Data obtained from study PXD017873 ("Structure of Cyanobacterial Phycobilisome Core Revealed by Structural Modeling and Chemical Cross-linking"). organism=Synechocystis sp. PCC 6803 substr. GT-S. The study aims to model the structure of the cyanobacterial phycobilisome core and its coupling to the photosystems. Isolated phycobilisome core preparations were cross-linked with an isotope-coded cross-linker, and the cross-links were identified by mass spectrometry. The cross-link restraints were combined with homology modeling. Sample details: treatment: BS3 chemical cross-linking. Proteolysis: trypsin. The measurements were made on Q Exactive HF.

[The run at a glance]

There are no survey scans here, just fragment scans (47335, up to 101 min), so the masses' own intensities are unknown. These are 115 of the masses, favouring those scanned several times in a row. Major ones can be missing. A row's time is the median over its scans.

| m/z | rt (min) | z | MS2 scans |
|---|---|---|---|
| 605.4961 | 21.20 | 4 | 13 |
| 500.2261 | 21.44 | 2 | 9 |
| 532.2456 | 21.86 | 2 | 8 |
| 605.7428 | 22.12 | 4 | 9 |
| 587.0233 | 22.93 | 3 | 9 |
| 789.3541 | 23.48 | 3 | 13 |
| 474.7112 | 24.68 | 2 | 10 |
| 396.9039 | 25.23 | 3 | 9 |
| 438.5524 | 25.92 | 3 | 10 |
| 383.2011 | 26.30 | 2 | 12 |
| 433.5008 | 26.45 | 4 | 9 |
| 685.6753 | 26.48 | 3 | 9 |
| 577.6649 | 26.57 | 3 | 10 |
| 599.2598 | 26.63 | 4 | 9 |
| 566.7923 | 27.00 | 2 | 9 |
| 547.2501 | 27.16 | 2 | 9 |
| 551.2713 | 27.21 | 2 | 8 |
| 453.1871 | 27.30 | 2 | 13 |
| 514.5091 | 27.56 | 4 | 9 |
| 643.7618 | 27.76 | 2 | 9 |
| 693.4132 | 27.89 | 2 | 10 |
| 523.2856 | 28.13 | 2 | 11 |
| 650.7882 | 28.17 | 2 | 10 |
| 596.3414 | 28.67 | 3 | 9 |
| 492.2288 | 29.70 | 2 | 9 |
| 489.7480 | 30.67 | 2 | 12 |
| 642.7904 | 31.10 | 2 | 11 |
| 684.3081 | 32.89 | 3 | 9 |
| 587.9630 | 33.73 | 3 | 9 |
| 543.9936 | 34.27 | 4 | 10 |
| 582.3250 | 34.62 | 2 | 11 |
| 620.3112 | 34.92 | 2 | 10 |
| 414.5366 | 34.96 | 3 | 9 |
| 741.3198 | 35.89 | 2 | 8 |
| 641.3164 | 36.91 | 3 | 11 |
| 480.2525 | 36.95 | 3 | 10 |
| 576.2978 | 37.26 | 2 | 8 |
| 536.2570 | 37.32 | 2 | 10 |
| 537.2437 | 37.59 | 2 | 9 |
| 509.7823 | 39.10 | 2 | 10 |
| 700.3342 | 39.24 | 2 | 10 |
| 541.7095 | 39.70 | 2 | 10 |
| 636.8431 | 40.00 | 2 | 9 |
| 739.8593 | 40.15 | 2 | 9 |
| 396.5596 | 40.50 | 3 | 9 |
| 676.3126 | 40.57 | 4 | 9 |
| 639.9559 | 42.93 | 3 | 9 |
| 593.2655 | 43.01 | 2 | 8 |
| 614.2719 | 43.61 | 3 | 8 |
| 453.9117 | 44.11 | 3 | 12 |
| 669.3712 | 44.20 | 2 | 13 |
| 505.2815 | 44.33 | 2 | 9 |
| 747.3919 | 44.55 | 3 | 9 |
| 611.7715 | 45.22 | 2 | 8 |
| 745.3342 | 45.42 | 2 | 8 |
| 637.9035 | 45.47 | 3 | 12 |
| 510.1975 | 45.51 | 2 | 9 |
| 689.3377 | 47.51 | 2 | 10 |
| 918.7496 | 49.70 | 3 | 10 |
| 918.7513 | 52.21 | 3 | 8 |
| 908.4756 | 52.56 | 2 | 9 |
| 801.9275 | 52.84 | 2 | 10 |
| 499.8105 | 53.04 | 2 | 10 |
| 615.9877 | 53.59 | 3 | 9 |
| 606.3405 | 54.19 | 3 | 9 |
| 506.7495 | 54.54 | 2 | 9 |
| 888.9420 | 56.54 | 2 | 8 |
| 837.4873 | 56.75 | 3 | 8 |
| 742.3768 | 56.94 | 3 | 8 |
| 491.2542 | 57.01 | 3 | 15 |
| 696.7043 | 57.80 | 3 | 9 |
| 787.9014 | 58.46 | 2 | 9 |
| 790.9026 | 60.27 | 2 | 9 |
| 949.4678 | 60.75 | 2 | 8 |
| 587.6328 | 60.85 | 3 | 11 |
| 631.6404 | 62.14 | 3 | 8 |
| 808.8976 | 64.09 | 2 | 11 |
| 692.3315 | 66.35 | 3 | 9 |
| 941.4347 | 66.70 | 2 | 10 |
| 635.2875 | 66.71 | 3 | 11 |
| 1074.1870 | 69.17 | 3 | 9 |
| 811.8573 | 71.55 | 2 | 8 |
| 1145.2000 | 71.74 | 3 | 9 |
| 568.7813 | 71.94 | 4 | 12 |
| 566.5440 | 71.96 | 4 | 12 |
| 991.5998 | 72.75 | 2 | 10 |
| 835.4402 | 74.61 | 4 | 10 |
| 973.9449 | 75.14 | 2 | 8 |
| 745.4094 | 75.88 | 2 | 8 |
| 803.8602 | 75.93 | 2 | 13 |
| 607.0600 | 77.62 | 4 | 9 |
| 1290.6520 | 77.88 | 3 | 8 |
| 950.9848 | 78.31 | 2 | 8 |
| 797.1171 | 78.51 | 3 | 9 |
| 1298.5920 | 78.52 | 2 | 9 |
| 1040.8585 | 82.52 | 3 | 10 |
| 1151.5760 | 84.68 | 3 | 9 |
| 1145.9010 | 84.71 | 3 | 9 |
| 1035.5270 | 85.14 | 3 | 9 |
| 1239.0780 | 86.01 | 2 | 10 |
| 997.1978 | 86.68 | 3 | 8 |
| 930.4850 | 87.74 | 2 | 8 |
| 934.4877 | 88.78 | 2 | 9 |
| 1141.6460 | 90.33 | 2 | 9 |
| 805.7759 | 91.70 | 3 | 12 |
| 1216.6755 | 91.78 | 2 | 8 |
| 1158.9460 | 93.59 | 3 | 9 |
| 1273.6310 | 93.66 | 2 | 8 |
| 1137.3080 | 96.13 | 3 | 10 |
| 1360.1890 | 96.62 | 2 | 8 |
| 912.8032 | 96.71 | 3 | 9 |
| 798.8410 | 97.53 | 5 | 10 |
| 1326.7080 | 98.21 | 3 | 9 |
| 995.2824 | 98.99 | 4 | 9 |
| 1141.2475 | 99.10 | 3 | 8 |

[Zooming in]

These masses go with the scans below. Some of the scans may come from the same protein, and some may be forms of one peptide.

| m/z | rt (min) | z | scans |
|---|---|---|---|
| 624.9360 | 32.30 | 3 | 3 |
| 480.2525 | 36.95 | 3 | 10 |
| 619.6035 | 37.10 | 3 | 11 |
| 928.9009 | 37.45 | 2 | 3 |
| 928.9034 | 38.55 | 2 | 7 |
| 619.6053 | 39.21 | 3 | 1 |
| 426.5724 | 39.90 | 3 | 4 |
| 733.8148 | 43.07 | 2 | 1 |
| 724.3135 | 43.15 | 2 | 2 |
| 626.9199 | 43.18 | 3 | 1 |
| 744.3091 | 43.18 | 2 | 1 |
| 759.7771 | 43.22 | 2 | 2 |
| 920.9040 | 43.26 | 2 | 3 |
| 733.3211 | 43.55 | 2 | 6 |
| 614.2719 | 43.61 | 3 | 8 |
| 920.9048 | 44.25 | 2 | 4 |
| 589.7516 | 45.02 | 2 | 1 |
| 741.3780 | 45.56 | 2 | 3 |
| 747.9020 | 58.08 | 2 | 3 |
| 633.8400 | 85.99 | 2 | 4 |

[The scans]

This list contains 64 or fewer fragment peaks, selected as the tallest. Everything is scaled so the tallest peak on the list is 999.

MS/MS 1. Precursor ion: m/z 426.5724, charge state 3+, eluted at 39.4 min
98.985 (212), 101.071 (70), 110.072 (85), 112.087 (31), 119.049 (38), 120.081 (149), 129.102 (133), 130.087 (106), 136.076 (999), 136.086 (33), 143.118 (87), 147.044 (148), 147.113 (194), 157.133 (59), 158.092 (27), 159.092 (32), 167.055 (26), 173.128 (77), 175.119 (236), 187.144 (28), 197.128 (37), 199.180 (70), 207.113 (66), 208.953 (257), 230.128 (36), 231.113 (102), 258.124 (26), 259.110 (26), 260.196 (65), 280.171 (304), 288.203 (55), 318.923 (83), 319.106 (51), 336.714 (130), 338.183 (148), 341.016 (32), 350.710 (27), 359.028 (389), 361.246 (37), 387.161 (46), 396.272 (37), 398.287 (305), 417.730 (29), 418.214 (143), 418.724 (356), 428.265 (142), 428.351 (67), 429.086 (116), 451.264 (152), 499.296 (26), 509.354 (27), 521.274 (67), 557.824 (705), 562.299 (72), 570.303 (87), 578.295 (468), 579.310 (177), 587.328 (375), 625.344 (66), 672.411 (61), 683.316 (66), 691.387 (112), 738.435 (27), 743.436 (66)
Best candidate: YGRPLLGC[+57.0215]TIK
Confidence in the match: 0.99
From: Ribulose bisphosphate carboxylase large chain (cbbL, P54205)
Marked peaks:
| m/z | ion |
|---|---|
| 147.113 | y1 |
| 260.196 | y2 |
| 361.246 | y3 |
| 521.274 | y4 |
| 578.295 | y5 |
| 451.264 | y8++ |
| 557.824 | y10++ |
| 587.328 | b5 |
| 350.710 | b6++ |
| 129.102 | y1-H2O |
| 130.087 | y1-NH3 |
| 570.303 | b5-NH3 |
| 319.106 | GC[+57.0215]T internal |
| 112.087 | imm R-NH3 |
| 136.076 | imm Y |

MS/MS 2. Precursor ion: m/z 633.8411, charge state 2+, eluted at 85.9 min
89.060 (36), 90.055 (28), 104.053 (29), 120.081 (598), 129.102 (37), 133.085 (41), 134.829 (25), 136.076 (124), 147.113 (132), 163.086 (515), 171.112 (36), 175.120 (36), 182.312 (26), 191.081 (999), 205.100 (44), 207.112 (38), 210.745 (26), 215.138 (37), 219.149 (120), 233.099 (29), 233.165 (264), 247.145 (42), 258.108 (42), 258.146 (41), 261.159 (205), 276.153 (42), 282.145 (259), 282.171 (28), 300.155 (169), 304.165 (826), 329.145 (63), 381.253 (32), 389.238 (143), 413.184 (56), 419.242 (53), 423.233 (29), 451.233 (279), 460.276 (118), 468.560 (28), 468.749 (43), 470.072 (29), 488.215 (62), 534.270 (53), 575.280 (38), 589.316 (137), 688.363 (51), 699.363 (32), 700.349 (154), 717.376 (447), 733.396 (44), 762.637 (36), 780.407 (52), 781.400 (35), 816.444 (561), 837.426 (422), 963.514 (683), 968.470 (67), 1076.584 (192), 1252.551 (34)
Best candidate: [+43.0058]-FLFVQEAIEK
Confidence in the match: 0.90
From: Ribulose bisphosphate carboxylase large chain (cbbL, P54205)
Marked peaks:
| m/z | ion |
|---|---|
| 147.113 | y1 |
| 276.153 | y2 |
| 389.238 | y3 |
| 460.276 | y4 |
| 589.316 | y5 |
| 717.376 | y6 |
| 816.444 | y7 |
| 963.514 | y8 |
| 191.081 | b1 |
| 304.165 | b2 |
| 451.233 | b3 |
| 129.102 | y1-H2O |
| 258.146 | y2-H2O |
| 699.363 | y6-H2O |
| 700.349 | y6-NH3 |
| 163.086 | a1 |
| 423.233 | a3 |
| 219.149 | FV-CO internal |
| 233.165 | LF-CO internal |
| 247.145 | FV internal |
| 258.108 | QE internal |
| 261.159 | LF internal |
| 329.145 | QEA internal |
| 120.081 | imm F |

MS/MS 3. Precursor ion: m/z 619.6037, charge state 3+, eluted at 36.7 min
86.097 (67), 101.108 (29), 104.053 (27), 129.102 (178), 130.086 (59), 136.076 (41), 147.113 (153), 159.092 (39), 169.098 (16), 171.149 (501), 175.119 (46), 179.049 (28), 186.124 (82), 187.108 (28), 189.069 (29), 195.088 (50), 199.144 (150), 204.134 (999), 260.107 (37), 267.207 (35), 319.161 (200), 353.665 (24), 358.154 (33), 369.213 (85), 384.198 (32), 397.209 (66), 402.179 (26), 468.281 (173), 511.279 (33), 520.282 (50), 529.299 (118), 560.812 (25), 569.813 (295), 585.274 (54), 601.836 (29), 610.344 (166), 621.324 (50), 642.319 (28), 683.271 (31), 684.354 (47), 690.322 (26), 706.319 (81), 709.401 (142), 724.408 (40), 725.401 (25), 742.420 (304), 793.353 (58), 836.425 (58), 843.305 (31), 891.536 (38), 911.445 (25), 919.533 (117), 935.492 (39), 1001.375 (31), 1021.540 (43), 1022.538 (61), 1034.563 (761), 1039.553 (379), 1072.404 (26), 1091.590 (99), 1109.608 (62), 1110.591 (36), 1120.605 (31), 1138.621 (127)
Best candidate: GHYLNVTAGTC[+57.0215]EEM[+15.9949]MK
Confidence in the match: 0.50
Other possibilities: GHYLNVTAGTC[+57.0215]EEMM[+15.9949]K - 0.40
From: Ribulose bisphosphate carboxylase large chain (cbbL, P54205)
Marked peaks under the best match:
| m/z | ion |
|---|---|
| 147.113 | y1 |
| 683.271 | y5 |
| 843.305 | y6 |
| 1001.375 | y8 |
| 1072.404 | y9 |
| 195.088 | b2 |
| 358.154 | b3 |
| 585.274 | b5 |
| 684.354 | b6 |
| 129.102 | y1-H2O |
| 130.086 | y1-NH3 |
| 384.198 | b7-H2O++ |
| 86.097 | imm L/I |
| 101.108 | imm K |
| 104.053 | imm M |
| 136.076 | imm Y |

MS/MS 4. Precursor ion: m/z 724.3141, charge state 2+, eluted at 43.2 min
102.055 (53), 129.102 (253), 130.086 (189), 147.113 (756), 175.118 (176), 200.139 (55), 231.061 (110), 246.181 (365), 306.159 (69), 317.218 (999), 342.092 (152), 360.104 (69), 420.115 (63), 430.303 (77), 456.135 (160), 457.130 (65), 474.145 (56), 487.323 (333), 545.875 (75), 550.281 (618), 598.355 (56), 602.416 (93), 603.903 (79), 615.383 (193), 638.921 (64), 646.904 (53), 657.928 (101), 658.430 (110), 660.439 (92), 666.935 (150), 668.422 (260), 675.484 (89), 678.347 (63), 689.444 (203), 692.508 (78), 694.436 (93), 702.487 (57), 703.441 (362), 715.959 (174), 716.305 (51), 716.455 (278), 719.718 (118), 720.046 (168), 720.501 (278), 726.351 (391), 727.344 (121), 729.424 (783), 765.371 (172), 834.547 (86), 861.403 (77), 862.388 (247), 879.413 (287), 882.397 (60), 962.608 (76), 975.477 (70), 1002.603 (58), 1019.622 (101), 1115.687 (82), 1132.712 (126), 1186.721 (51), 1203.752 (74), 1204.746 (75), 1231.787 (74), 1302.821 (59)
Best candidate: unknown

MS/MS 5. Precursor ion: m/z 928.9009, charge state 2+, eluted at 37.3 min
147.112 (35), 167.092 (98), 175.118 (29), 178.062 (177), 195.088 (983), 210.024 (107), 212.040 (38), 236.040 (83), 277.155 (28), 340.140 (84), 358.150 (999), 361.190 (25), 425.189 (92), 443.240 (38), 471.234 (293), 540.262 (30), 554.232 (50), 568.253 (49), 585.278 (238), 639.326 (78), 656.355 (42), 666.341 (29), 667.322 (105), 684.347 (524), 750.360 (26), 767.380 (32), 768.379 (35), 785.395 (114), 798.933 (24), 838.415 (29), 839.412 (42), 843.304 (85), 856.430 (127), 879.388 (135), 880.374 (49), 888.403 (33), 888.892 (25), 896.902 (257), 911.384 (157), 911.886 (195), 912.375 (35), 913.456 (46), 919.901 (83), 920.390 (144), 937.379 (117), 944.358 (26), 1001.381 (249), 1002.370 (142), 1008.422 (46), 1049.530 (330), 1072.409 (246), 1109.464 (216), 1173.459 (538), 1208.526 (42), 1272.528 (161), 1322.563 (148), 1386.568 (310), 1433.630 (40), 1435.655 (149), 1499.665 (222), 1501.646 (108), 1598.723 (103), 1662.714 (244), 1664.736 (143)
Best candidate: GHYLNVTAGTC[+57.0215]EEMM[+15.9949]K
Confidence in the match: 0.50
Other possibilities: GHYLNVTAGTC[+57.0215]EEM[+15.9949]MK - 0.45
From: Ribulose bisphosphate carboxylase large chain (cbbL, P54205)
Marked peaks under the best match:
| m/z | ion |
|---|---|
| 147.112 | y1 |
| 425.189 | y3 |
| 554.232 | y4 |
| 843.304 | y6 |
| 944.358 | y7 |
| 1001.381 | y8 |
| 1072.409 | y9 |
| 1173.459 | y10 |
| 1272.528 | y11 |
| 1386.568 | y12 |
| 1499.665 | y13 |
| 1662.714 | y14 |
| 195.088 | b2 |
| 358.150 | b3 |
| 471.234 | b4 |
| 585.278 | b5 |
| 684.347 | b6 |
| 785.395 | b7 |
| 856.430 | b8 |
| 913.456 | b9 |
| 361.190 | y3-CH4SO |
| 937.379 | y8-CH4SO |
| 1109.464 | y10-CH4SO |
| 1208.526 | y11-CH4SO |
| 1322.563 | y12-CH4SO |
| 1435.655 | y13-CH4SO |
| 1598.723 | y14-CH4SO |
| 340.140 | b3-H2O |
| 568.253 | b5-NH3 |
| 666.341 | b6-H2O |
| 667.322 | b6-NH3 |
| 767.380 | b7-H2O |
| 838.415 | b8-H2O |
| 839.412 | b8-NH3 |
| 167.092 | a2 |
| 443.240 | a4 |
| 656.355 | a6 |
| 896.902 | parent-CH4SO++ |
| 919.901 | parent-H2O++ |
| 920.390 | parent-NH3++ |
| 277.155 | YL internal |

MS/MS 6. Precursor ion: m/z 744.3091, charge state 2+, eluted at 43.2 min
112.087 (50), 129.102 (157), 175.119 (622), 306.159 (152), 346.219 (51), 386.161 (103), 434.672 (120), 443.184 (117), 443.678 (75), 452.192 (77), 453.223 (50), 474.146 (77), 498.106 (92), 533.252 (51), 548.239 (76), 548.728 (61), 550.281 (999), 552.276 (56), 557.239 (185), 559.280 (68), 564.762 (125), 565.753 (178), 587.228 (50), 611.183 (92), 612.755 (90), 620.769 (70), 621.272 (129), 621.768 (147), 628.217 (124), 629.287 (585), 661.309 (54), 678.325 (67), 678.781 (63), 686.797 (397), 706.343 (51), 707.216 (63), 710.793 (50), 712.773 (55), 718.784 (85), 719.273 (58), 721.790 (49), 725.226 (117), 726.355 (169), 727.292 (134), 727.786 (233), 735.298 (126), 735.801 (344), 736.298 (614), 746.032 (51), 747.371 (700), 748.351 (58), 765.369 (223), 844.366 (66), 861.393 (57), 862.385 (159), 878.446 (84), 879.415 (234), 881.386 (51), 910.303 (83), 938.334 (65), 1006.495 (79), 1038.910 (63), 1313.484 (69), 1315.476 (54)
Best candidate: unidentified

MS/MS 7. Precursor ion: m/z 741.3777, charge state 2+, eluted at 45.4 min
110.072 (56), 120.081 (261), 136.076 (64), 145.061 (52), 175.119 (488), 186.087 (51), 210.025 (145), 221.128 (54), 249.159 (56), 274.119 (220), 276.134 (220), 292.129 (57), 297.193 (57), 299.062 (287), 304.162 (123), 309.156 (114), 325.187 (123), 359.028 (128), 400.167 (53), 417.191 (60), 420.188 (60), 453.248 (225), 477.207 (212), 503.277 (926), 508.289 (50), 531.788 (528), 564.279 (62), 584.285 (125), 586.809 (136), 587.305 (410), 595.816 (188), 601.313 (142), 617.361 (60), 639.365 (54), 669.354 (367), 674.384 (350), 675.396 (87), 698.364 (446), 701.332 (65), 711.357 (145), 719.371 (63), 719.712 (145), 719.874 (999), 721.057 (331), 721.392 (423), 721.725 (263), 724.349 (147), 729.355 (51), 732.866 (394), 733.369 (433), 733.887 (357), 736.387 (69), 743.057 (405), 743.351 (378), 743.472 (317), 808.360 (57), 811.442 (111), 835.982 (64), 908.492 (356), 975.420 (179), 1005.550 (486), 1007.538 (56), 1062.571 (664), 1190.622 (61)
Best candidate: [+43.0058]-TFQGPPHGITVER
Confidence in the match: 0.90
From: Ribulose bisphosphate carboxylase large chain (cbbL, P54205)
Marked peaks:
| m/z | ion |
|---|---|
| 175.119 | y1 |
| 304.162 | y2 |
| 617.361 | y5 |
| 674.384 | y6 |
| 811.442 | y7 |
| 908.492 | y8 |
| 1005.550 | y9 |
| 503.277 | y9++ |
| 1062.571 | y10 |
| 531.788 | y10++ |
| 1190.622 | y11 |
| 595.816 | y11++ |
| 669.354 | y12++ |
| 145.061 | b1 |
| 292.129 | b2 |
| 420.188 | b3 |
| 477.207 | b4 |
| 586.809 | y11-H2O++ |
| 587.305 | y11-NH3++ |
| 274.119 | b2-H2O |
| 732.866 | parent-NH3++ |
| 186.087 | QG internal |
| 276.134 | FQ internal |
| 110.072 | imm H |
| 120.081 | imm F |
| 733.369 | parent-NH3++ isotope |

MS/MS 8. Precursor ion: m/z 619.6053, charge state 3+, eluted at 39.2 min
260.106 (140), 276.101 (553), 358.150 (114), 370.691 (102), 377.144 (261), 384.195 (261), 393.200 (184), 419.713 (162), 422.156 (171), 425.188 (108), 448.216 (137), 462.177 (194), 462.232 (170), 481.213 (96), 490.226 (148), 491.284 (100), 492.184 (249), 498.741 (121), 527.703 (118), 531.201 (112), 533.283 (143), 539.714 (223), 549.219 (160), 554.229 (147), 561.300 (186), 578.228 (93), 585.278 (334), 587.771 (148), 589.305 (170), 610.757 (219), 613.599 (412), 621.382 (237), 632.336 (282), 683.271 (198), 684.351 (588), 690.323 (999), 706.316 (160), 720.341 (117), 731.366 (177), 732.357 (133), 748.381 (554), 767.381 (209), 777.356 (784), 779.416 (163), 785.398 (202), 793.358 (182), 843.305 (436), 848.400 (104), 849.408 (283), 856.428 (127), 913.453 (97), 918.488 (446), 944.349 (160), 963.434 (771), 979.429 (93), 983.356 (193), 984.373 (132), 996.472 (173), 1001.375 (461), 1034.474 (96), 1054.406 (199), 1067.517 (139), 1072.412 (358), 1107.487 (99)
Best candidate: GHYLNVTAGTC[+57.0215]EEM[+15.9949]MK
Confidence in the match: 0.50
Other possibilities: GHYLNVTAGTC[+57.0215]EEMM[+15.9949]K - 0.45
From: Ribulose bisphosphate carboxylase large chain (cbbL, P54205)
Marked peaks under the best match:
| m/z | ion |
|---|---|
| 425.188 | y3 |
| 554.229 | y4 |
| 683.271 | y5 |
| 843.305 | y6 |
| 422.156 | y6++ |
| 944.349 | y7 |
| 1001.375 | y8 |
| 1072.412 | y9 |
| 358.150 | b3 |
| 585.278 | b5 |
| 684.351 | b6 |
| 785.398 | b7 |
| 393.200 | b7++ |
| 856.428 | b8 |
| 913.453 | b9 |
| 587.771 | b11++ |
| 983.356 | y8-H2O |
| 492.184 | y8-H2O++ |
| 1054.406 | y9-H2O |
| 527.703 | y9-H2O++ |
| 578.228 | y10-H2O++ |
| 767.381 | b7-H2O |
| 384.195 | b7-H2O++ |
| 419.713 | b8-H2O++ |
| 613.599 | parent-H2O+++ |

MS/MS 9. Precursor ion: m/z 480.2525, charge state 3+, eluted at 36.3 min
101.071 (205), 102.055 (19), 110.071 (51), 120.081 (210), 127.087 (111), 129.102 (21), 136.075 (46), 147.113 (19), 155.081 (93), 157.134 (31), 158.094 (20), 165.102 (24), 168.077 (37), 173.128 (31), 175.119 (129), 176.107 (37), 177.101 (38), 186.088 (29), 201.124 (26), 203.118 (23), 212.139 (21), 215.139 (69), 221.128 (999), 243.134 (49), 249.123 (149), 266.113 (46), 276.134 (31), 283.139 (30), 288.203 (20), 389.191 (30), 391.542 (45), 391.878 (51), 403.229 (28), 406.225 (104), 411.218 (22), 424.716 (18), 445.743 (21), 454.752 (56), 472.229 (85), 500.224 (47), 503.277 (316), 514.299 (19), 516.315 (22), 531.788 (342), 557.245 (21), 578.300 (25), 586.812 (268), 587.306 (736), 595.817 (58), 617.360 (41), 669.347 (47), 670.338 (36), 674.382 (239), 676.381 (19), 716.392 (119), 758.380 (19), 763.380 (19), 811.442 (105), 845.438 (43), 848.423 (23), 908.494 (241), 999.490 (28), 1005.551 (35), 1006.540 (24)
Compared with scan 7, this peptide measures about 43.01 Da lighter. The peaks in common include scan 7's y6, y7, y8, y9, y9++, y10++, y11++ and y12++. Shifted by that mass: scan 7's b2 to 249.123.
Best candidate: TFQGPPHGITVER
Confidence in the match: 0.99
From: Ribulose bisphosphate carboxylase large chain (cbbL, P54205)
Marked peaks:
| m/z | ion |
|---|---|
| 175.119 | y1 |
| 403.229 | y3 |
| 617.360 | y5 |
| 674.382 | y6 |
| 811.442 | y7 |
| 406.225 | y7++ |
| 908.494 | y8 |
| 454.752 | y8++ |
| 1005.551 | y9 |
| 503.277 | y9++ |
| 531.788 | y10++ |
| 595.817 | y11++ |
| 669.347 | y12++ |
| 249.123 | b2 |
| 158.094 | y1-NH3 |
| 445.743 | y8-H2O++ |
| 586.812 | y11-H2O++ |
| 587.306 | y11-NH3++ |
| 221.128 | a2 |
| 127.087 | GP-CO internal |
| 155.081 | GP internal |
| 173.128 | TV-CO internal |
| 186.088 | QG internal |
| 201.124 | TV internal |
| 215.139 | IT internal |
| 276.134 | FQ internal |
| 283.139 | QGP internal |
| 389.191 | GPPH internal |
| 101.071 | imm Q |
| 102.055 | imm E |
| 110.071 | imm H |
| 120.081 | imm F |

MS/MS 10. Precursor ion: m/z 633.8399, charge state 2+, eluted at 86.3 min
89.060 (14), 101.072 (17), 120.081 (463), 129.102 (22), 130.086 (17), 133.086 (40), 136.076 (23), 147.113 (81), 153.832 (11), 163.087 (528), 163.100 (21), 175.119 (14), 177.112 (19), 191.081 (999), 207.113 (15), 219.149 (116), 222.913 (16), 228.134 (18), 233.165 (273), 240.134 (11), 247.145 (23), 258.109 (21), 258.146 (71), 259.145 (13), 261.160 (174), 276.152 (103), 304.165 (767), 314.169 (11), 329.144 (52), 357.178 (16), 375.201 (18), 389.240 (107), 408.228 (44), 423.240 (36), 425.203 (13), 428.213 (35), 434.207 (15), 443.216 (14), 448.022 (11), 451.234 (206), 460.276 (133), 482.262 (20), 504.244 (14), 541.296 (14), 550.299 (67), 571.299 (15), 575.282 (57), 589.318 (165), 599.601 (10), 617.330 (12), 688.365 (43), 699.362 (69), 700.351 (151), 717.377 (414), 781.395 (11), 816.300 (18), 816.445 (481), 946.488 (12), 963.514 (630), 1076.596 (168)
The same precursor as scan 2 and at about the same time. The peaks in common include that scan's y1, y2, y3, y4, y5, y6, y7 and y8.
Best candidate: [+43.0058]-FLFVQEAIEK
Confidence in the match: 0.85
From: Ribulose bisphosphate carboxylase large chain (cbbL, P54205)
Marked peaks:
| m/z | ion |
|---|---|
| 147.113 | y1 |
| 276.152 | y2 |
| 389.240 | y3 |
| 460.276 | y4 |
| 589.318 | y5 |
| 717.377 | y6 |
| 816.445 | y7 |
| 963.514 | y8 |
| 482.262 | y8++ |
| 1076.596 | y9 |
| 191.081 | b1 |
| 304.165 | b2 |
| 451.234 | b3 |
| 550.299 | b4 |
| 129.102 | y1-H2O |
| 130.086 | y1-NH3 |
| 258.146 | y2-H2O |
| 699.362 | y6-H2O |
| 700.351 | y6-NH3 |
| 946.488 | y8-NH3 |
| 163.087 | a1 |
| 423.240 | a3 |
| 219.149 | FV-CO internal |
| 228.134 | VQ internal |
| 233.165 | LF-CO internal |
| 247.145 | FV internal |
| 258.109 | QE internal |
| 261.160 | LF internal |
| 314.169 | EAI internal |
| 329.144 | QEA internal |
| 357.178 | VQE internal |
| 375.201 | FVQ internal |
| 428.213 | VQEA internal |
| 443.216 | EAIE internal |
| 504.244 | FVQE internal |
| 101.072 | imm Q |
| 120.081 | imm F |

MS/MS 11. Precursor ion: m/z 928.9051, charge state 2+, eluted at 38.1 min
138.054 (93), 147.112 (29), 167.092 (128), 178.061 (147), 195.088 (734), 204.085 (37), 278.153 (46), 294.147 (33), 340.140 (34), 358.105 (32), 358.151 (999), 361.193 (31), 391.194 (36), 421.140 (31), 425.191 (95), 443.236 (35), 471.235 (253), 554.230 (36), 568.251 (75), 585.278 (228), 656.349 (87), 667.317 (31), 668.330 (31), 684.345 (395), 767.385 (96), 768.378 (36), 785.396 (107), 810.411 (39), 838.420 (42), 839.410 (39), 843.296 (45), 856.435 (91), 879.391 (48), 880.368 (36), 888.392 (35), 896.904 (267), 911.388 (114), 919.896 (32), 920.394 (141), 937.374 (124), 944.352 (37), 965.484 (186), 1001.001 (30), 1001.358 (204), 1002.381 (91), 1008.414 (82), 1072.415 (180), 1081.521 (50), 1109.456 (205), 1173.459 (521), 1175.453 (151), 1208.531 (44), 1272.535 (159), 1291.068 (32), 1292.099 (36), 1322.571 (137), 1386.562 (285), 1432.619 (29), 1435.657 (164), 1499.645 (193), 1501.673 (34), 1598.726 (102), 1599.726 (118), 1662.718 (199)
Best candidate: GHYLNVTAGTC[+57.0215]EEM[+15.9949]MK
Confidence in the match: 0.70
Other possibilities: GHYLNVTAGTC[+57.0215]EEMM[+15.9949]K - 0.25
From: Ribulose bisphosphate carboxylase large chain (cbbL, P54205)
Marked peaks under the best match:
| m/z | ion |
|---|---|
| 147.112 | y1 |
| 278.153 | y2 |
| 425.191 | y3 |
| 554.230 | y4 |
| 843.296 | y6 |
| 944.352 | y7 |
| 1001.358 | y8 |
| 1072.415 | y9 |
| 1173.459 | y10 |
| 1272.535 | y11 |
| 1386.562 | y12 |
| 1499.645 | y13 |
| 1662.718 | y14 |
| 195.088 | b2 |
| 358.151 | b3 |
| 471.235 | b4 |
| 585.278 | b5 |
| 684.345 | b6 |
| 785.396 | b7 |
| 856.435 | b8 |
| 1432.619 | b13 |
| 361.193 | y3-CH4SO |
| 937.374 | y8-CH4SO |
| 1008.414 | y9-CH4SO |
| 1109.456 | y10-CH4SO |
| 1208.531 | y11-CH4SO |
| 1322.571 | y12-CH4SO |
| 1435.657 | y13-CH4SO |
| 1598.726 | y14-CH4SO |
| 340.140 | b3-H2O |
| 568.251 | b5-NH3 |
| 667.317 | b6-NH3 |
| 767.385 | b7-H2O |
| 768.378 | b7-NH3 |
| 838.420 | b8-H2O |
| 839.410 | b8-NH3 |
| 167.092 | a2 |
| 656.349 | a6 |
| 896.904 | parent-CH4SO++ |
| 919.896 | parent-H2O++ |
| 920.394 | parent-NH3++ |
| 391.194 | YLN internal |
| 1599.726 | y14-CH4SO isotope |

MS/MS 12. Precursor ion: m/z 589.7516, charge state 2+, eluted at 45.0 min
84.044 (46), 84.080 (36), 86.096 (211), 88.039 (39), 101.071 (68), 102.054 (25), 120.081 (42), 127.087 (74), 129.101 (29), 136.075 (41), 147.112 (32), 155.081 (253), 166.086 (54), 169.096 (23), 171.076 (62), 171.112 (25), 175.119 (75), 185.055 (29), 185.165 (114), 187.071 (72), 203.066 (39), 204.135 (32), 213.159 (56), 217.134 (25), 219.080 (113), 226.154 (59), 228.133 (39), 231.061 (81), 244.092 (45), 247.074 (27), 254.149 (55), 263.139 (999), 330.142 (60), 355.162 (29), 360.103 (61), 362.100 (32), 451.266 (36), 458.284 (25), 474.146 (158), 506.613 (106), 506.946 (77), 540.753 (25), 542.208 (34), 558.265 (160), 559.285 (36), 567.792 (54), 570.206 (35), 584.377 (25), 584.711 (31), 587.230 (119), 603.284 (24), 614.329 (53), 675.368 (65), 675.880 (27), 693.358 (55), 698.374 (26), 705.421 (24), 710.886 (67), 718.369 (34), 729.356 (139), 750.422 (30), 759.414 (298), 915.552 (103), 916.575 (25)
Best candidate: DDENINSQPF
Confidence in the match: 0.99
From: Ribulose bisphosphate carboxylase large chain (cbbL, P54205)
Marked peaks:
| m/z | ion |
|---|---|
| 166.086 | y1 |
| 263.139 | y2 |
| 231.061 | b2 |
| 360.103 | b3 |
| 474.146 | b4 |
| 587.230 | b5 |
| 570.206 | b5-NH3 |
| 88.039 | a1 |
| 203.066 | a2 |
| 330.142 | NSQ internal |
| 84.044 | imm E-H2O |
| 86.096 | imm L/I |
| 101.071 | imm Q |
| 102.054 | imm E |
| 120.081 | imm F |

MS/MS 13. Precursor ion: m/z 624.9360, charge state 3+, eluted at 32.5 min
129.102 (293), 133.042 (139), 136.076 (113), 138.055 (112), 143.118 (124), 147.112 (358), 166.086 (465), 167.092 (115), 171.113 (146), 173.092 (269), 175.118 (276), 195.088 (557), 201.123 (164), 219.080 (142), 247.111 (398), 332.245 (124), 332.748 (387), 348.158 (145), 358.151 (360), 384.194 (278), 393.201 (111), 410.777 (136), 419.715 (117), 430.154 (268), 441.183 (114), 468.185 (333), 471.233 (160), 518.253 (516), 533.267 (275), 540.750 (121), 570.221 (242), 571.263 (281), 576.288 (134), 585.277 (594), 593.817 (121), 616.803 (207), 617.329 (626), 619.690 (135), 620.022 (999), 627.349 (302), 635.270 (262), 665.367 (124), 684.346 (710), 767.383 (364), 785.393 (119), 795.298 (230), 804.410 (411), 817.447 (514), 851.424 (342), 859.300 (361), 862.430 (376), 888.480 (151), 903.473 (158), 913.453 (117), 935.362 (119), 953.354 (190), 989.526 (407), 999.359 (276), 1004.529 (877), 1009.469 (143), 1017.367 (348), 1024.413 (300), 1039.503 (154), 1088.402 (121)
Best candidate: GHYLNVTAGTC[+57.0215]EEM[+15.9949]M[+15.9949]K
Confidence in the match: 0.99
From: Ribulose bisphosphate carboxylase large chain (cbbL, P54205)
Marked peaks:
| m/z | ion |
|---|---|
| 147.112 | y1 |
| 441.183 | y3 |
| 570.221 | y4 |
| 859.300 | y6 |
| 430.154 | y6++ |
| 1017.367 | y8 |
| 1088.402 | y9 |
| 195.088 | b2 |
| 358.151 | b3 |
| 471.233 | b4 |
| 585.277 | b5 |
| 684.346 | b6 |
| 785.393 | b7 |
| 393.201 | b7++ |
| 913.453 | b9 |
| 129.102 | y1-H2O |
| 635.270 | y5-CH4SO |
| 795.298 | y6-CH4SO |
| 999.359 | y8-H2O |
| 1024.413 | y9-CH4SO |
| 767.383 | b7-H2O |
| 384.194 | b7-H2O++ |
| 419.715 | b8-H2O++ |
| 167.092 | a2 |
| 133.042 | imm C(cam) |
| 136.076 | imm Y |

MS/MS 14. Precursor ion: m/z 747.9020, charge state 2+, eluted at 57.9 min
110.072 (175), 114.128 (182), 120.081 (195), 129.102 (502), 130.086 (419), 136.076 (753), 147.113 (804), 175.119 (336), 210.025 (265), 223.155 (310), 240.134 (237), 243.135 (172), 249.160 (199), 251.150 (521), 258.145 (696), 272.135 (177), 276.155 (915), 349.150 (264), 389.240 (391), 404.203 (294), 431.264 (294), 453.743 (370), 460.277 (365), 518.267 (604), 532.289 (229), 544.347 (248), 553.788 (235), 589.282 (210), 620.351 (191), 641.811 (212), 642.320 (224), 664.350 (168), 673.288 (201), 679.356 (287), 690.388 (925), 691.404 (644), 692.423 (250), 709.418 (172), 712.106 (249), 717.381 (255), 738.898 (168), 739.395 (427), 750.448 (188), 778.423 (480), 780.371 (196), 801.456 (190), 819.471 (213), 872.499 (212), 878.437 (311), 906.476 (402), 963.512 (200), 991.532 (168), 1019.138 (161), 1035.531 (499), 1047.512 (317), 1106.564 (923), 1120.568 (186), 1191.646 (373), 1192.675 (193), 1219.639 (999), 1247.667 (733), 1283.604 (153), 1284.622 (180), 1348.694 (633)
Compared with scan 2, this peptide measures about 228.12 Da heavier. Shared peaks include scan 2's y1, y2, y3, y4, y6 and y8. Shifted by that mass: scan 2's b2 to 532.289 (b4 here), b3 to 679.356 (b5 here).
Best candidate: DRFLFVQEAIEK
Confidence in the match: 0.99
From: Ribulose bisphosphate carboxylase large chain (cbbL, P54205)
Marked peaks:
| m/z | ion |
|---|---|
| 147.113 | y1 |
| 276.155 | y2 |
| 389.240 | y3 |
| 460.277 | y4 |
| 717.381 | y6 |
| 963.512 | y8 |
| 690.388 | y11++ |
| 272.135 | b2 |
| 532.289 | b4 |
| 679.356 | b5 |
| 778.423 | b6 |
| 906.476 | b7 |
| 453.743 | b7++ |
| 1035.531 | b8 |
| 518.267 | b8++ |
| 1106.564 | b9 |
| 553.788 | b9++ |
| 1219.639 | b10 |
| 1348.694 | b11 |
| 129.102 | y1-H2O |
| 130.086 | y1-NH3 |
| 258.145 | y2-H2O |
| 1191.646 | a10 |
| 738.898 | parent-H2O++ |
| 739.395 | parent-NH3++ |
| 243.135 | IE internal |
| 120.081 | imm F |

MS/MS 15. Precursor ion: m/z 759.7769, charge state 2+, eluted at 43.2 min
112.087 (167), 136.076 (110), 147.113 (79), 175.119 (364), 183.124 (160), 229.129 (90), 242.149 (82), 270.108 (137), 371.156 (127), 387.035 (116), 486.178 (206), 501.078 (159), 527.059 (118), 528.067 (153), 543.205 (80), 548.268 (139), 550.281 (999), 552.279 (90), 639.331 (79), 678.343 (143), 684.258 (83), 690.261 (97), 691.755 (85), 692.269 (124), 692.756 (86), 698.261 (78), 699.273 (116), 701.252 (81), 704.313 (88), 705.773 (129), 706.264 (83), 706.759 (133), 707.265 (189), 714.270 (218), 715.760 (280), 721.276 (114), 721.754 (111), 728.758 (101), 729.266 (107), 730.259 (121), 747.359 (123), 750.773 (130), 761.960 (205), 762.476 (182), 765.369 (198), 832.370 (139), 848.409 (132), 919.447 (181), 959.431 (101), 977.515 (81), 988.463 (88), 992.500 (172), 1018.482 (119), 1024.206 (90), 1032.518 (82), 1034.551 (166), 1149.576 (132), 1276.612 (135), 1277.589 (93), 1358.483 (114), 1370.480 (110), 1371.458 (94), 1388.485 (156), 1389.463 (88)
Best candidate: DDENINSQPFMR and an iron(III) ion in place of three protons (+52.911 Da), position not fixed by the fragments
Confidence in the match: 0.40
From: Ribulose bisphosphate carboxylase large chain (cbbL, P54205), if the peptide is right
Marked peaks:
| m/z | ion |
|---|---|
| 175.119 | y1 |
| 550.281 | y4 |
| 678.343 | y5 |
| 765.369 | y6 |
| 992.500 | y8 |
| 527.059 | b4 |
| 747.359 | y6-H2O |
| 750.773 | parent-H2O++ |
| 112.087 | imm R-NH3 |

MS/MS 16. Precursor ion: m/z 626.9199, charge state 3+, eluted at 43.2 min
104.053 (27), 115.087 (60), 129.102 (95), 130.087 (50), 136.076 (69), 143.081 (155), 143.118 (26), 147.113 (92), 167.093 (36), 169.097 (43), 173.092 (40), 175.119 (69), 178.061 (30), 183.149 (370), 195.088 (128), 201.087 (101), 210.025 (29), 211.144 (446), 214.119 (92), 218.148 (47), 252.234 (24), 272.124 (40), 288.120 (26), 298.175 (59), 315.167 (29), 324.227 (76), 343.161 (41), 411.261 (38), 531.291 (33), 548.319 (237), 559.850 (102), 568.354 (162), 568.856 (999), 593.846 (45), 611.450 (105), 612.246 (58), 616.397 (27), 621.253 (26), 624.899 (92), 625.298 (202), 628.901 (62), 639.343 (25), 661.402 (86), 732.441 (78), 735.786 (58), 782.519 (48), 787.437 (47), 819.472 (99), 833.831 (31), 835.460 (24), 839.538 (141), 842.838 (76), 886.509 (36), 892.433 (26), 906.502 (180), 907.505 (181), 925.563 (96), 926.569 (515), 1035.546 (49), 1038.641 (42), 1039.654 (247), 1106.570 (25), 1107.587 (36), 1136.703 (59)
Best candidate: unidentified

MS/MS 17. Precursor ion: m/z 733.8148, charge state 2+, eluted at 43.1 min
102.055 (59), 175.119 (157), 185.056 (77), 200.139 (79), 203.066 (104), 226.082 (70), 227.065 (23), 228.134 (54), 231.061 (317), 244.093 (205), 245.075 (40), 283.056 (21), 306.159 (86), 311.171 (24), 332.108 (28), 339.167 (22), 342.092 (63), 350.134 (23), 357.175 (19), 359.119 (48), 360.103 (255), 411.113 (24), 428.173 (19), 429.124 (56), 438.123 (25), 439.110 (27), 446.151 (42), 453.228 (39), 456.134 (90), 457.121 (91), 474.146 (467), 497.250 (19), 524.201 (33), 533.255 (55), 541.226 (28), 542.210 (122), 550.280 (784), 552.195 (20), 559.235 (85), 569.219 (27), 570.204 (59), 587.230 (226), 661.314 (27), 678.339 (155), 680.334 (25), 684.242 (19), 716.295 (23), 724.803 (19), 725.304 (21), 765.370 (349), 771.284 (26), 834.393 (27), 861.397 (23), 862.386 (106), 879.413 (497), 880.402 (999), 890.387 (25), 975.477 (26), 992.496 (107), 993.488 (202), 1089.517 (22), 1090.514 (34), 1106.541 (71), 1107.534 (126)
Against scan 12, this peptide measures about 288.13 Da heavier. The peaks in common include that scan's b2, b3, b4 and b5.
Best candidate: DDENIN[+0.9840]SQPFMR
Confidence in the match: 0.85
Other possibilities: DDENINSQPFMR at M+1 - 0.10
From: Ribulose bisphosphate carboxylase large chain (cbbL, P54205)
Marked peaks under the best match:
| m/z | ion |
|---|---|
| 175.119 | y1 |
| 306.159 | y2 |
| 453.228 | y3 |
| 550.280 | y4 |
| 678.339 | y5 |
| 765.370 | y6 |
| 880.402 | y7 |
| 993.488 | y8 |
| 1107.534 | y9 |
| 231.061 | b2 |
| 360.103 | b3 |
| 474.146 | b4 |
| 587.230 | b5 |
| 533.255 | y4-NH3 |
| 661.314 | y5-NH3 |
| 862.386 | y7-H2O |
| 975.477 | y8-H2O |
| 1089.517 | y9-H2O |
| 342.092 | b3-H2O |
| 456.134 | b4-H2O |
| 457.121 | b4-NH3 |
| 569.219 | b5-H2O |
| 570.204 | b5-NH3 |
| 684.242 | b6-H2O |
| 771.284 | b7-H2O |
| 203.066 | a2 |
| 332.108 | a3 |
| 446.151 | a4 |
| 559.235 | a5 |
| 724.803 | parent-H2O++ |
| 725.304 | parent-NH3++ |
| 200.139 | NI-CO internal |
| 226.082 | EN-H2O internal |
| 227.065 | DE-H2O internal |
| 228.134 | NI internal |
| 244.093 | EN internal |
| 245.075 | DE internal |
| 339.167 | ENI-H2O internal |
| 357.175 | ENI internal |
| 359.119 | DEN internal |
| 102.055 | imm E |

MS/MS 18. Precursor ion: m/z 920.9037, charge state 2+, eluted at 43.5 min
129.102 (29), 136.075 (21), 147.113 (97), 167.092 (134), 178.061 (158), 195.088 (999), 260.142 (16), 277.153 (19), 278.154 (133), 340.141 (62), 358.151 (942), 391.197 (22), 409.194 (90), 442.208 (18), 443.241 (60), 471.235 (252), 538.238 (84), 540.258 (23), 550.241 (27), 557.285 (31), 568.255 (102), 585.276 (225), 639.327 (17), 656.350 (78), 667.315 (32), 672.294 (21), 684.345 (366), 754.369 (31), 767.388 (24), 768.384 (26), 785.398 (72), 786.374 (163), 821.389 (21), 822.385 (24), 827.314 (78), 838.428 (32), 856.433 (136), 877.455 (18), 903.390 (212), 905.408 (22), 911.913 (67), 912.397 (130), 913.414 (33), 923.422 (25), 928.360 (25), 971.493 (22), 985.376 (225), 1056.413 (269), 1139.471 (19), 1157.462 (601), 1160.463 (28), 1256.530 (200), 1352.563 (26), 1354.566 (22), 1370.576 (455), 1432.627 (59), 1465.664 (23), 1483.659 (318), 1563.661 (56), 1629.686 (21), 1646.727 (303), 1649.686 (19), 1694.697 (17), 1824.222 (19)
Against scan 13, this peptide measures about 31.99 Da lighter. The peaks in common include that scan's b2, b3, b4, b5, b6, b7 and y1. Shifted by that mass: that scan's y3 to 409.194, y4 to 538.238, y6 to 827.314, y8 to 985.376, y9 to 1056.413.
Best candidate: GHYLNVTAGTC[+57.0215]EEMMK
Confidence in the match: 0.99
From: Ribulose bisphosphate carboxylase large chain (cbbL, P54205)
Marked peaks:
| m/z | ion |
|---|---|
| 147.113 | y1 |
| 278.154 | y2 |
| 409.194 | y3 |
| 538.238 | y4 |
| 827.314 | y6 |
| 928.360 | y7 |
| 985.376 | y8 |
| 1056.413 | y9 |
| 1157.462 | y10 |
| 1256.530 | y11 |
| 1370.576 | y12 |
| 1483.659 | y13 |
| 1646.727 | y14 |
| 195.088 | b2 |
| 358.151 | b3 |
| 471.235 | b4 |
| 585.276 | b5 |
| 684.345 | b6 |
| 785.398 | b7 |
| 856.433 | b8 |
| 1432.627 | b13 |
| 1563.661 | b14 |
| 1694.697 | b15 |
| 129.102 | y1-H2O |
| 260.142 | y2-H2O |
| 1352.563 | y12-H2O |
| 1465.664 | y13-H2O |
| 1629.686 | y14-NH3 |
| 340.141 | b3-H2O |
| 568.255 | b5-NH3 |
| 667.315 | b6-NH3 |
| 767.388 | b7-H2O |
| 838.428 | b8-H2O |
| 167.092 | a2 |
| 443.241 | a4 |
| 557.285 | a5 |
| 656.350 | a6 |
| 912.397 | parent-NH3++ |
| 277.153 | YL internal |
| 391.197 | YLN internal |
| 136.075 | imm Y |

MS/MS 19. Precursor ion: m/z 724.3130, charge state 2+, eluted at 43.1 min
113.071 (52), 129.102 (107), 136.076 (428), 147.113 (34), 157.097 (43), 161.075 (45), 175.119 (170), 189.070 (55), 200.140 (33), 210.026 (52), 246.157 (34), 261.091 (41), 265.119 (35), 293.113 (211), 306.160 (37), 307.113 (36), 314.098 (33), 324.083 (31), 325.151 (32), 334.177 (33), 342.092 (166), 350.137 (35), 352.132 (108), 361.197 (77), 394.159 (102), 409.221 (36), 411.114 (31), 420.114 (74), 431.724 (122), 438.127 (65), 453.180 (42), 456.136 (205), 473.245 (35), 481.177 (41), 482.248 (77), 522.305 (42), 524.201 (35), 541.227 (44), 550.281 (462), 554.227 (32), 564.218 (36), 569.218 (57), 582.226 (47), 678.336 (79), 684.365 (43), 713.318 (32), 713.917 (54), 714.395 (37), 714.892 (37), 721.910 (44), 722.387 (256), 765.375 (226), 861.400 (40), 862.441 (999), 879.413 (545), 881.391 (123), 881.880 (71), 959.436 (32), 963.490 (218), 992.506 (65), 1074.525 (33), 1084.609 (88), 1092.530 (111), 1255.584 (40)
Best candidate: D[-18.0106]DENINSQPFMR
Confidence in the match: 0.40
Other possibilities: DD[-18.0106]ENINSQPFMR - 0.40; DDE[-18.0106]NINSQPFMR - 0.10
From: Ribulose bisphosphate carboxylase large chain (cbbL, P54205)
Marked peaks under the best match:
| m/z | ion |
|---|---|
| 175.119 | y1 |
| 306.160 | y2 |
| 550.281 | y4 |
| 678.336 | y5 |
| 765.375 | y6 |
| 879.413 | y7 |
| 992.506 | y8 |
| 342.092 | b3 |
| 456.136 | b4 |
| 569.218 | b5 |
| 861.400 | y7-H2O |
| 324.083 | b3-H2O |
| 438.127 | b4-H2O |
| 314.098 | a3 |
| 541.227 | a5 |

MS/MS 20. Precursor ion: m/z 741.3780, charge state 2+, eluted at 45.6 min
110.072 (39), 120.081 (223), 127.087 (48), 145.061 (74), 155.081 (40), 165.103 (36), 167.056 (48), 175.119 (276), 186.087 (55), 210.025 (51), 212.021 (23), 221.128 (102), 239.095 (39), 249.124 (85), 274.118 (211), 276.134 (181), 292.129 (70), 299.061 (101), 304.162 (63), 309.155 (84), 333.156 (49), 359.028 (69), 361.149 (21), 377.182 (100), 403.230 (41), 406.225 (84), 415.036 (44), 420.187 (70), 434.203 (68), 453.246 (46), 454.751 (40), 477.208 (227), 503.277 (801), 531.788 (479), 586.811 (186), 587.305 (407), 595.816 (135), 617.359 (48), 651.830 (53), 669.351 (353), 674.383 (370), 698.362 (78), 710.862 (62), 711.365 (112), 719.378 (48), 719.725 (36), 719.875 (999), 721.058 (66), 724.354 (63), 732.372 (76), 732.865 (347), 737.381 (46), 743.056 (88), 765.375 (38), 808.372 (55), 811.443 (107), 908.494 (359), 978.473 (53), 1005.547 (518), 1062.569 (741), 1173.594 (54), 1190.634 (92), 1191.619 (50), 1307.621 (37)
The same precursor as scan 7 and at about the same time. Shared peaks include scan 7's y8, y9, y9++, y10, y10++, y11, y11++ and y12++.
Best candidate: [+43.0058]-TFQGPPHGITVER
Confidence in the match: 0.90
From: Ribulose bisphosphate carboxylase large chain (cbbL, P54205)
Marked peaks:
| m/z | ion |
|---|---|
| 175.119 | y1 |
| 304.162 | y2 |
| 403.230 | y3 |
| 617.359 | y5 |
| 674.383 | y6 |
| 811.443 | y7 |
| 406.225 | y7++ |
| 908.494 | y8 |
| 454.751 | y8++ |
| 1005.547 | y9 |
| 503.277 | y9++ |
| 1062.569 | y10 |
| 531.788 | y10++ |
| 1190.634 | y11 |
| 595.816 | y11++ |
| 669.351 | y12++ |
| 145.061 | b1 |
| 292.129 | b2 |
| 420.187 | b3 |
| 477.208 | b4 |
| 808.372 | b7 |
| 978.473 | b9 |
| 1173.594 | y11-NH3 |
| 586.811 | y11-H2O++ |
| 587.305 | y11-NH3++ |
| 274.118 | b2-H2O |
| 732.372 | parent-H2O++ |
| 732.865 | parent-NH3++ |
| 127.087 | GP-CO internal |
| 155.081 | GP internal |
| 186.087 | QG internal |
| 276.134 | FQ internal |
| 333.156 | FQG internal |
| 110.072 | imm H |
| 120.081 | imm F |

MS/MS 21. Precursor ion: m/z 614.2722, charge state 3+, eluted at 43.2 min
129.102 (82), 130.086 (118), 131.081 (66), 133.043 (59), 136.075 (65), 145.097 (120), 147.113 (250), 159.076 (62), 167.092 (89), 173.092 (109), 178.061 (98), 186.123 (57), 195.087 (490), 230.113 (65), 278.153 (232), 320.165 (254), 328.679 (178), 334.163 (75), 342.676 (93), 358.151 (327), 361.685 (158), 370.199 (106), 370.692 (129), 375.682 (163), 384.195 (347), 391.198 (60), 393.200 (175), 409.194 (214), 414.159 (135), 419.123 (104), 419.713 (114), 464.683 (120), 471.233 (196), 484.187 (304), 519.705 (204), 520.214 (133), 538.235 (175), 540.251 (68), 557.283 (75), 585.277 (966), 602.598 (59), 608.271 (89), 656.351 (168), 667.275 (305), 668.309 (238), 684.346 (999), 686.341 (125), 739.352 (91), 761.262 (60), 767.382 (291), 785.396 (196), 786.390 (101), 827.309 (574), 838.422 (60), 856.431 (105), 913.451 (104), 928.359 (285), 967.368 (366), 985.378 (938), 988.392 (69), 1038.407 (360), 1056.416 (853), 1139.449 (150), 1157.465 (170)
Same neutral mass as scan 18, at another charge and at about the same time. Shared peaks include that scan's y2, y3, y4, y6, y7, y8, y9 and y10.
Best candidate: GHYLNVTAGTC[+57.0215]EEMMK
Confidence in the match: 0.99
From: Ribulose bisphosphate carboxylase large chain (cbbL, P54205)
Marked peaks:
| m/z | ion |
|---|---|
| 147.113 | y1 |
| 278.153 | y2 |
| 409.194 | y3 |
| 538.235 | y4 |
| 667.275 | y5 |
| 827.309 | y6 |
| 414.159 | y6++ |
| 928.359 | y7 |
| 464.683 | y7++ |
| 985.378 | y8 |
| 1056.416 | y9 |
| 1157.465 | y10 |
| 195.087 | b2 |
| 358.151 | b3 |
| 471.233 | b4 |
| 585.277 | b5 |
| 684.346 | b6 |
| 342.676 | b6++ |
| 785.396 | b7 |
| 393.200 | b7++ |
| 856.431 | b8 |
| 913.451 | b9 |
| 129.102 | y1-H2O |
| 130.086 | y1-NH3 |
| 967.368 | y8-H2O |
| 484.187 | y8-H2O++ |
| 1038.407 | y9-H2O |
| 519.705 | y9-H2O++ |
| 1139.449 | y10-H2O |
| 334.163 | b6-NH3++ |
| 767.382 | b7-H2O |
| 384.195 | b7-H2O++ |
| 838.422 | b8-H2O |
| 419.713 | b8-H2O++ |
| 167.092 | a2 |
| 557.283 | a5 |
| 656.351 | a6 |
| 608.271 | parent-H2O+++ |
| 131.081 | GT-CO internal |
| 145.097 | TA-CO internal |
| 159.076 | GT internal |
| 173.092 | TA internal |
| 230.113 | TAG internal |
| 391.198 | YLN internal |
| 419.123 | C[+57.0215]EE internal |
| 133.043 | imm C(cam) |
| 136.075 | imm Y |

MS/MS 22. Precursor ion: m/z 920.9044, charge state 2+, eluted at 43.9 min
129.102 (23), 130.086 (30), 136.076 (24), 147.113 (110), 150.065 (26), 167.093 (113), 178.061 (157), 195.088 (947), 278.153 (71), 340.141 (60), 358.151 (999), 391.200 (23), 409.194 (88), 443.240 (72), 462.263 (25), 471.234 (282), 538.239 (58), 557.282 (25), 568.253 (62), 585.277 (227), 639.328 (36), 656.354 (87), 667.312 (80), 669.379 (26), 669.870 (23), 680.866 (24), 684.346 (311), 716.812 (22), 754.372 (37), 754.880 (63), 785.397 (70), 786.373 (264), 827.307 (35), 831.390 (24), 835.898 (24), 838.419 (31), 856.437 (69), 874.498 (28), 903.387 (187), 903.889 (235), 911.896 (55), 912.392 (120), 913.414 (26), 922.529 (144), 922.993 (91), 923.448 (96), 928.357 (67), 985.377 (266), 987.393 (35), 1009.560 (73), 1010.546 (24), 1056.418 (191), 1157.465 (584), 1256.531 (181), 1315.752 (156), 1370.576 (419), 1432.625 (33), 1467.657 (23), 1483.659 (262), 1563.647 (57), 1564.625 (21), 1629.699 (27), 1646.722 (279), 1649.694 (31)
The same neutral mass as scan 21, at another charge. Shared peaks include scan 21's y2, y3, y4, y6, y7, y8, y9 and y10.
Best candidate: GHYLNVTAGTC[+57.0215]EEMMK
Confidence in the match: 0.99
From: Ribulose bisphosphate carboxylase large chain (cbbL, P54205)
Marked peaks:
| m/z | ion |
|---|---|
| 147.113 | y1 |
| 278.153 | y2 |
| 409.194 | y3 |
| 538.239 | y4 |
| 827.307 | y6 |
| 928.357 | y7 |
| 985.377 | y8 |
| 1056.418 | y9 |
| 1157.465 | y10 |
| 1256.531 | y11 |
| 1370.576 | y12 |
| 1483.659 | y13 |
| 1646.722 | y14 |
| 195.088 | b2 |
| 358.151 | b3 |
| 471.234 | b4 |
| 585.277 | b5 |
| 684.346 | b6 |
| 785.397 | b7 |
| 856.437 | b8 |
| 1432.625 | b13 |
| 716.812 | b13++ |
| 1563.647 | b14 |
| 129.102 | y1-H2O |
| 130.086 | y1-NH3 |
| 1629.699 | y14-NH3 |
| 340.141 | b3-H2O |
| 568.253 | b5-NH3 |
| 838.419 | b8-H2O |
| 167.093 | a2 |
| 443.240 | a4 |
| 557.282 | a5 |
| 656.354 | a6 |
| 911.896 | parent-H2O++ |
| 912.392 | parent-NH3++ |
| 391.200 | YLN internal |
| 136.076 | imm Y |

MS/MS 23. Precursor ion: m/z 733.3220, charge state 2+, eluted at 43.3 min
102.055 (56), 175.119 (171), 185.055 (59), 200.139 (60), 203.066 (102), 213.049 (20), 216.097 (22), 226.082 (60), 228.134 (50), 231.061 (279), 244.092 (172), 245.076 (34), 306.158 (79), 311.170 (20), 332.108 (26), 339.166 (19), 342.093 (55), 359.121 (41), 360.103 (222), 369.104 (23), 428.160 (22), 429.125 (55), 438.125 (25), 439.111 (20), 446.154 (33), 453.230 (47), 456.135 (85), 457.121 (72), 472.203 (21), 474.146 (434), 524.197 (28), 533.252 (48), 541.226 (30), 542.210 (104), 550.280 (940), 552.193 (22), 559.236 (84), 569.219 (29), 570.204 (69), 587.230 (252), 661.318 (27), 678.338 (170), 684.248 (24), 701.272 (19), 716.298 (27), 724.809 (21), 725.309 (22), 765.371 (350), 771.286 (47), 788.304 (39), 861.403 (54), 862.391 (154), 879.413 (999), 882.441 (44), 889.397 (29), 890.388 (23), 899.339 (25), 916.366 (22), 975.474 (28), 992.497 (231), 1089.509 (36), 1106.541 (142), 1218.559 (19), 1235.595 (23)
Compared with scan 17, the neutral mass is about 0.99 Da lighter. Recurring here: scan 17's b4, b5, y1, y2, y3, y4, y5 and y6. Shifted by that mass: that scan's y7 to 879.413, y8 to 992.497, y9 to 1106.541.
Best candidate: DDENINSQPFMR
Confidence in the match: 0.99
From: Ribulose bisphosphate carboxylase large chain (cbbL, P54205)
Marked peaks:
| m/z | ion |
|---|---|
| 175.119 | y1 |
| 306.158 | y2 |
| 453.230 | y3 |
| 550.280 | y4 |
| 678.338 | y5 |
| 765.371 | y6 |
| 879.413 | y7 |
| 992.497 | y8 |
| 1106.541 | y9 |
| 231.061 | b2 |
| 360.103 | b3 |
| 474.146 | b4 |
| 587.230 | b5 |
| 701.272 | b6 |
| 788.304 | b7 |
| 916.366 | b8 |
| 533.252 | y4-NH3 |
| 661.318 | y5-NH3 |
| 861.403 | y7-H2O |
| 862.391 | y7-NH3 |
| 975.474 | y8-NH3 |
| 1089.509 | y9-NH3 |
| 1218.559 | y10-NH3 |
| 213.049 | b2-H2O |
| 342.093 | b3-H2O |
| 456.135 | b4-H2O |
| 457.121 | b4-NH3 |
| 569.219 | b5-H2O |
| 570.204 | b5-NH3 |
| 684.248 | b6-NH3 |
| 771.286 | b7-NH3 |
| 899.339 | b8-NH3 |
| 203.066 | a2 |
| 332.108 | a3 |
| 446.154 | a4 |
| 559.236 | a5 |
| 724.809 | parent-NH3++ |
| 200.139 | NI-CO internal |
| 216.097 | SQ internal |
| 226.082 | EN-H2O internal |
| 228.134 | NI internal |
| 244.092 | EN internal |
| 245.076 | DE internal |
| 359.121 | DEN internal |
| 472.203 | DENI internal |
| 102.055 | imm E |
| 725.309 | parent-NH3++ isotope |

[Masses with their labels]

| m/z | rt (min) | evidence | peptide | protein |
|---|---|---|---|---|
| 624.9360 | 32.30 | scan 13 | GHYLNVTAGTC[+57.0215]EEM[+15.9949]M[+15.9949]K | cbbL |
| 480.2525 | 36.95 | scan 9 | TFQGPPHGITVER | cbbL |
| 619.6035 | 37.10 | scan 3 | GHYLNVTAGTC[+57.0215]EEM[+15.9949]MK (site uncertain) | cbbL |
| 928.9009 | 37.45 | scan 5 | GHYLNVTAGTC[+57.0215]EEMM[+15.9949]K (site uncertain) | cbbL |
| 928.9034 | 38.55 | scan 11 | GHYLNVTAGTC[+57.0215]EEM[+15.9949]MK (site uncertain) | cbbL |
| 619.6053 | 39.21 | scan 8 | GHYLNVTAGTC[+57.0215]EEM[+15.9949]MK (site uncertain) | cbbL |
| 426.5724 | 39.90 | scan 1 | YGRPLLGC[+57.0215]TIK | cbbL |
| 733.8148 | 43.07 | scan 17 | DDENIN[+0.9840]SQPFMR | cbbL |
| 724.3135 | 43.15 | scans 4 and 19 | D[-18.0106]DENINSQPFMR (site uncertain) | cbbL |
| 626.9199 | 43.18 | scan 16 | no label | - |
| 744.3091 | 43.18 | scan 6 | no label | - |
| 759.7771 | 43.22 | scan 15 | DDENINSQPFMR with an iron(III) ion in place of three protons (+52.911 Da) (unlocalised) (only a guess) | cbbL, if the peptide is right |
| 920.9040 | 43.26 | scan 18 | GHYLNVTAGTC[+57.0215]EEMMK | cbbL |
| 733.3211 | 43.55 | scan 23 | DDENINSQPFMR | cbbL |
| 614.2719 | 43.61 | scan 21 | GHYLNVTAGTC[+57.0215]EEMMK | cbbL |
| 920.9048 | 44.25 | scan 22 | GHYLNVTAGTC[+57.0215]EEMMK | cbbL |
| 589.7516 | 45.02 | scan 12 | DDENINSQPF | cbbL |
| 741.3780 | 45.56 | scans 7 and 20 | [+43.0058]-TFQGPPHGITVER | cbbL |
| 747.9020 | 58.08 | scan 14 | DRFLFVQEAIEK | cbbL |
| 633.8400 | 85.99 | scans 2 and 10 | [+43.0058]-FLFVQEAIEK | cbbL |

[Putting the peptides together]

- Scans 1, 2, 3, 5, 7, 8, 9, 10, 11, 12, 13, 14, 17, 18, 19, 20, 21, 22 and 23: 7 peptides of Ribulose bisphosphate carboxylase large chain (cbbL, P54205). These scans cover residues 142-154, 160-170, 197-208, 211-222 and 232-247 of its 470 residues. Scan 15 may belong here too.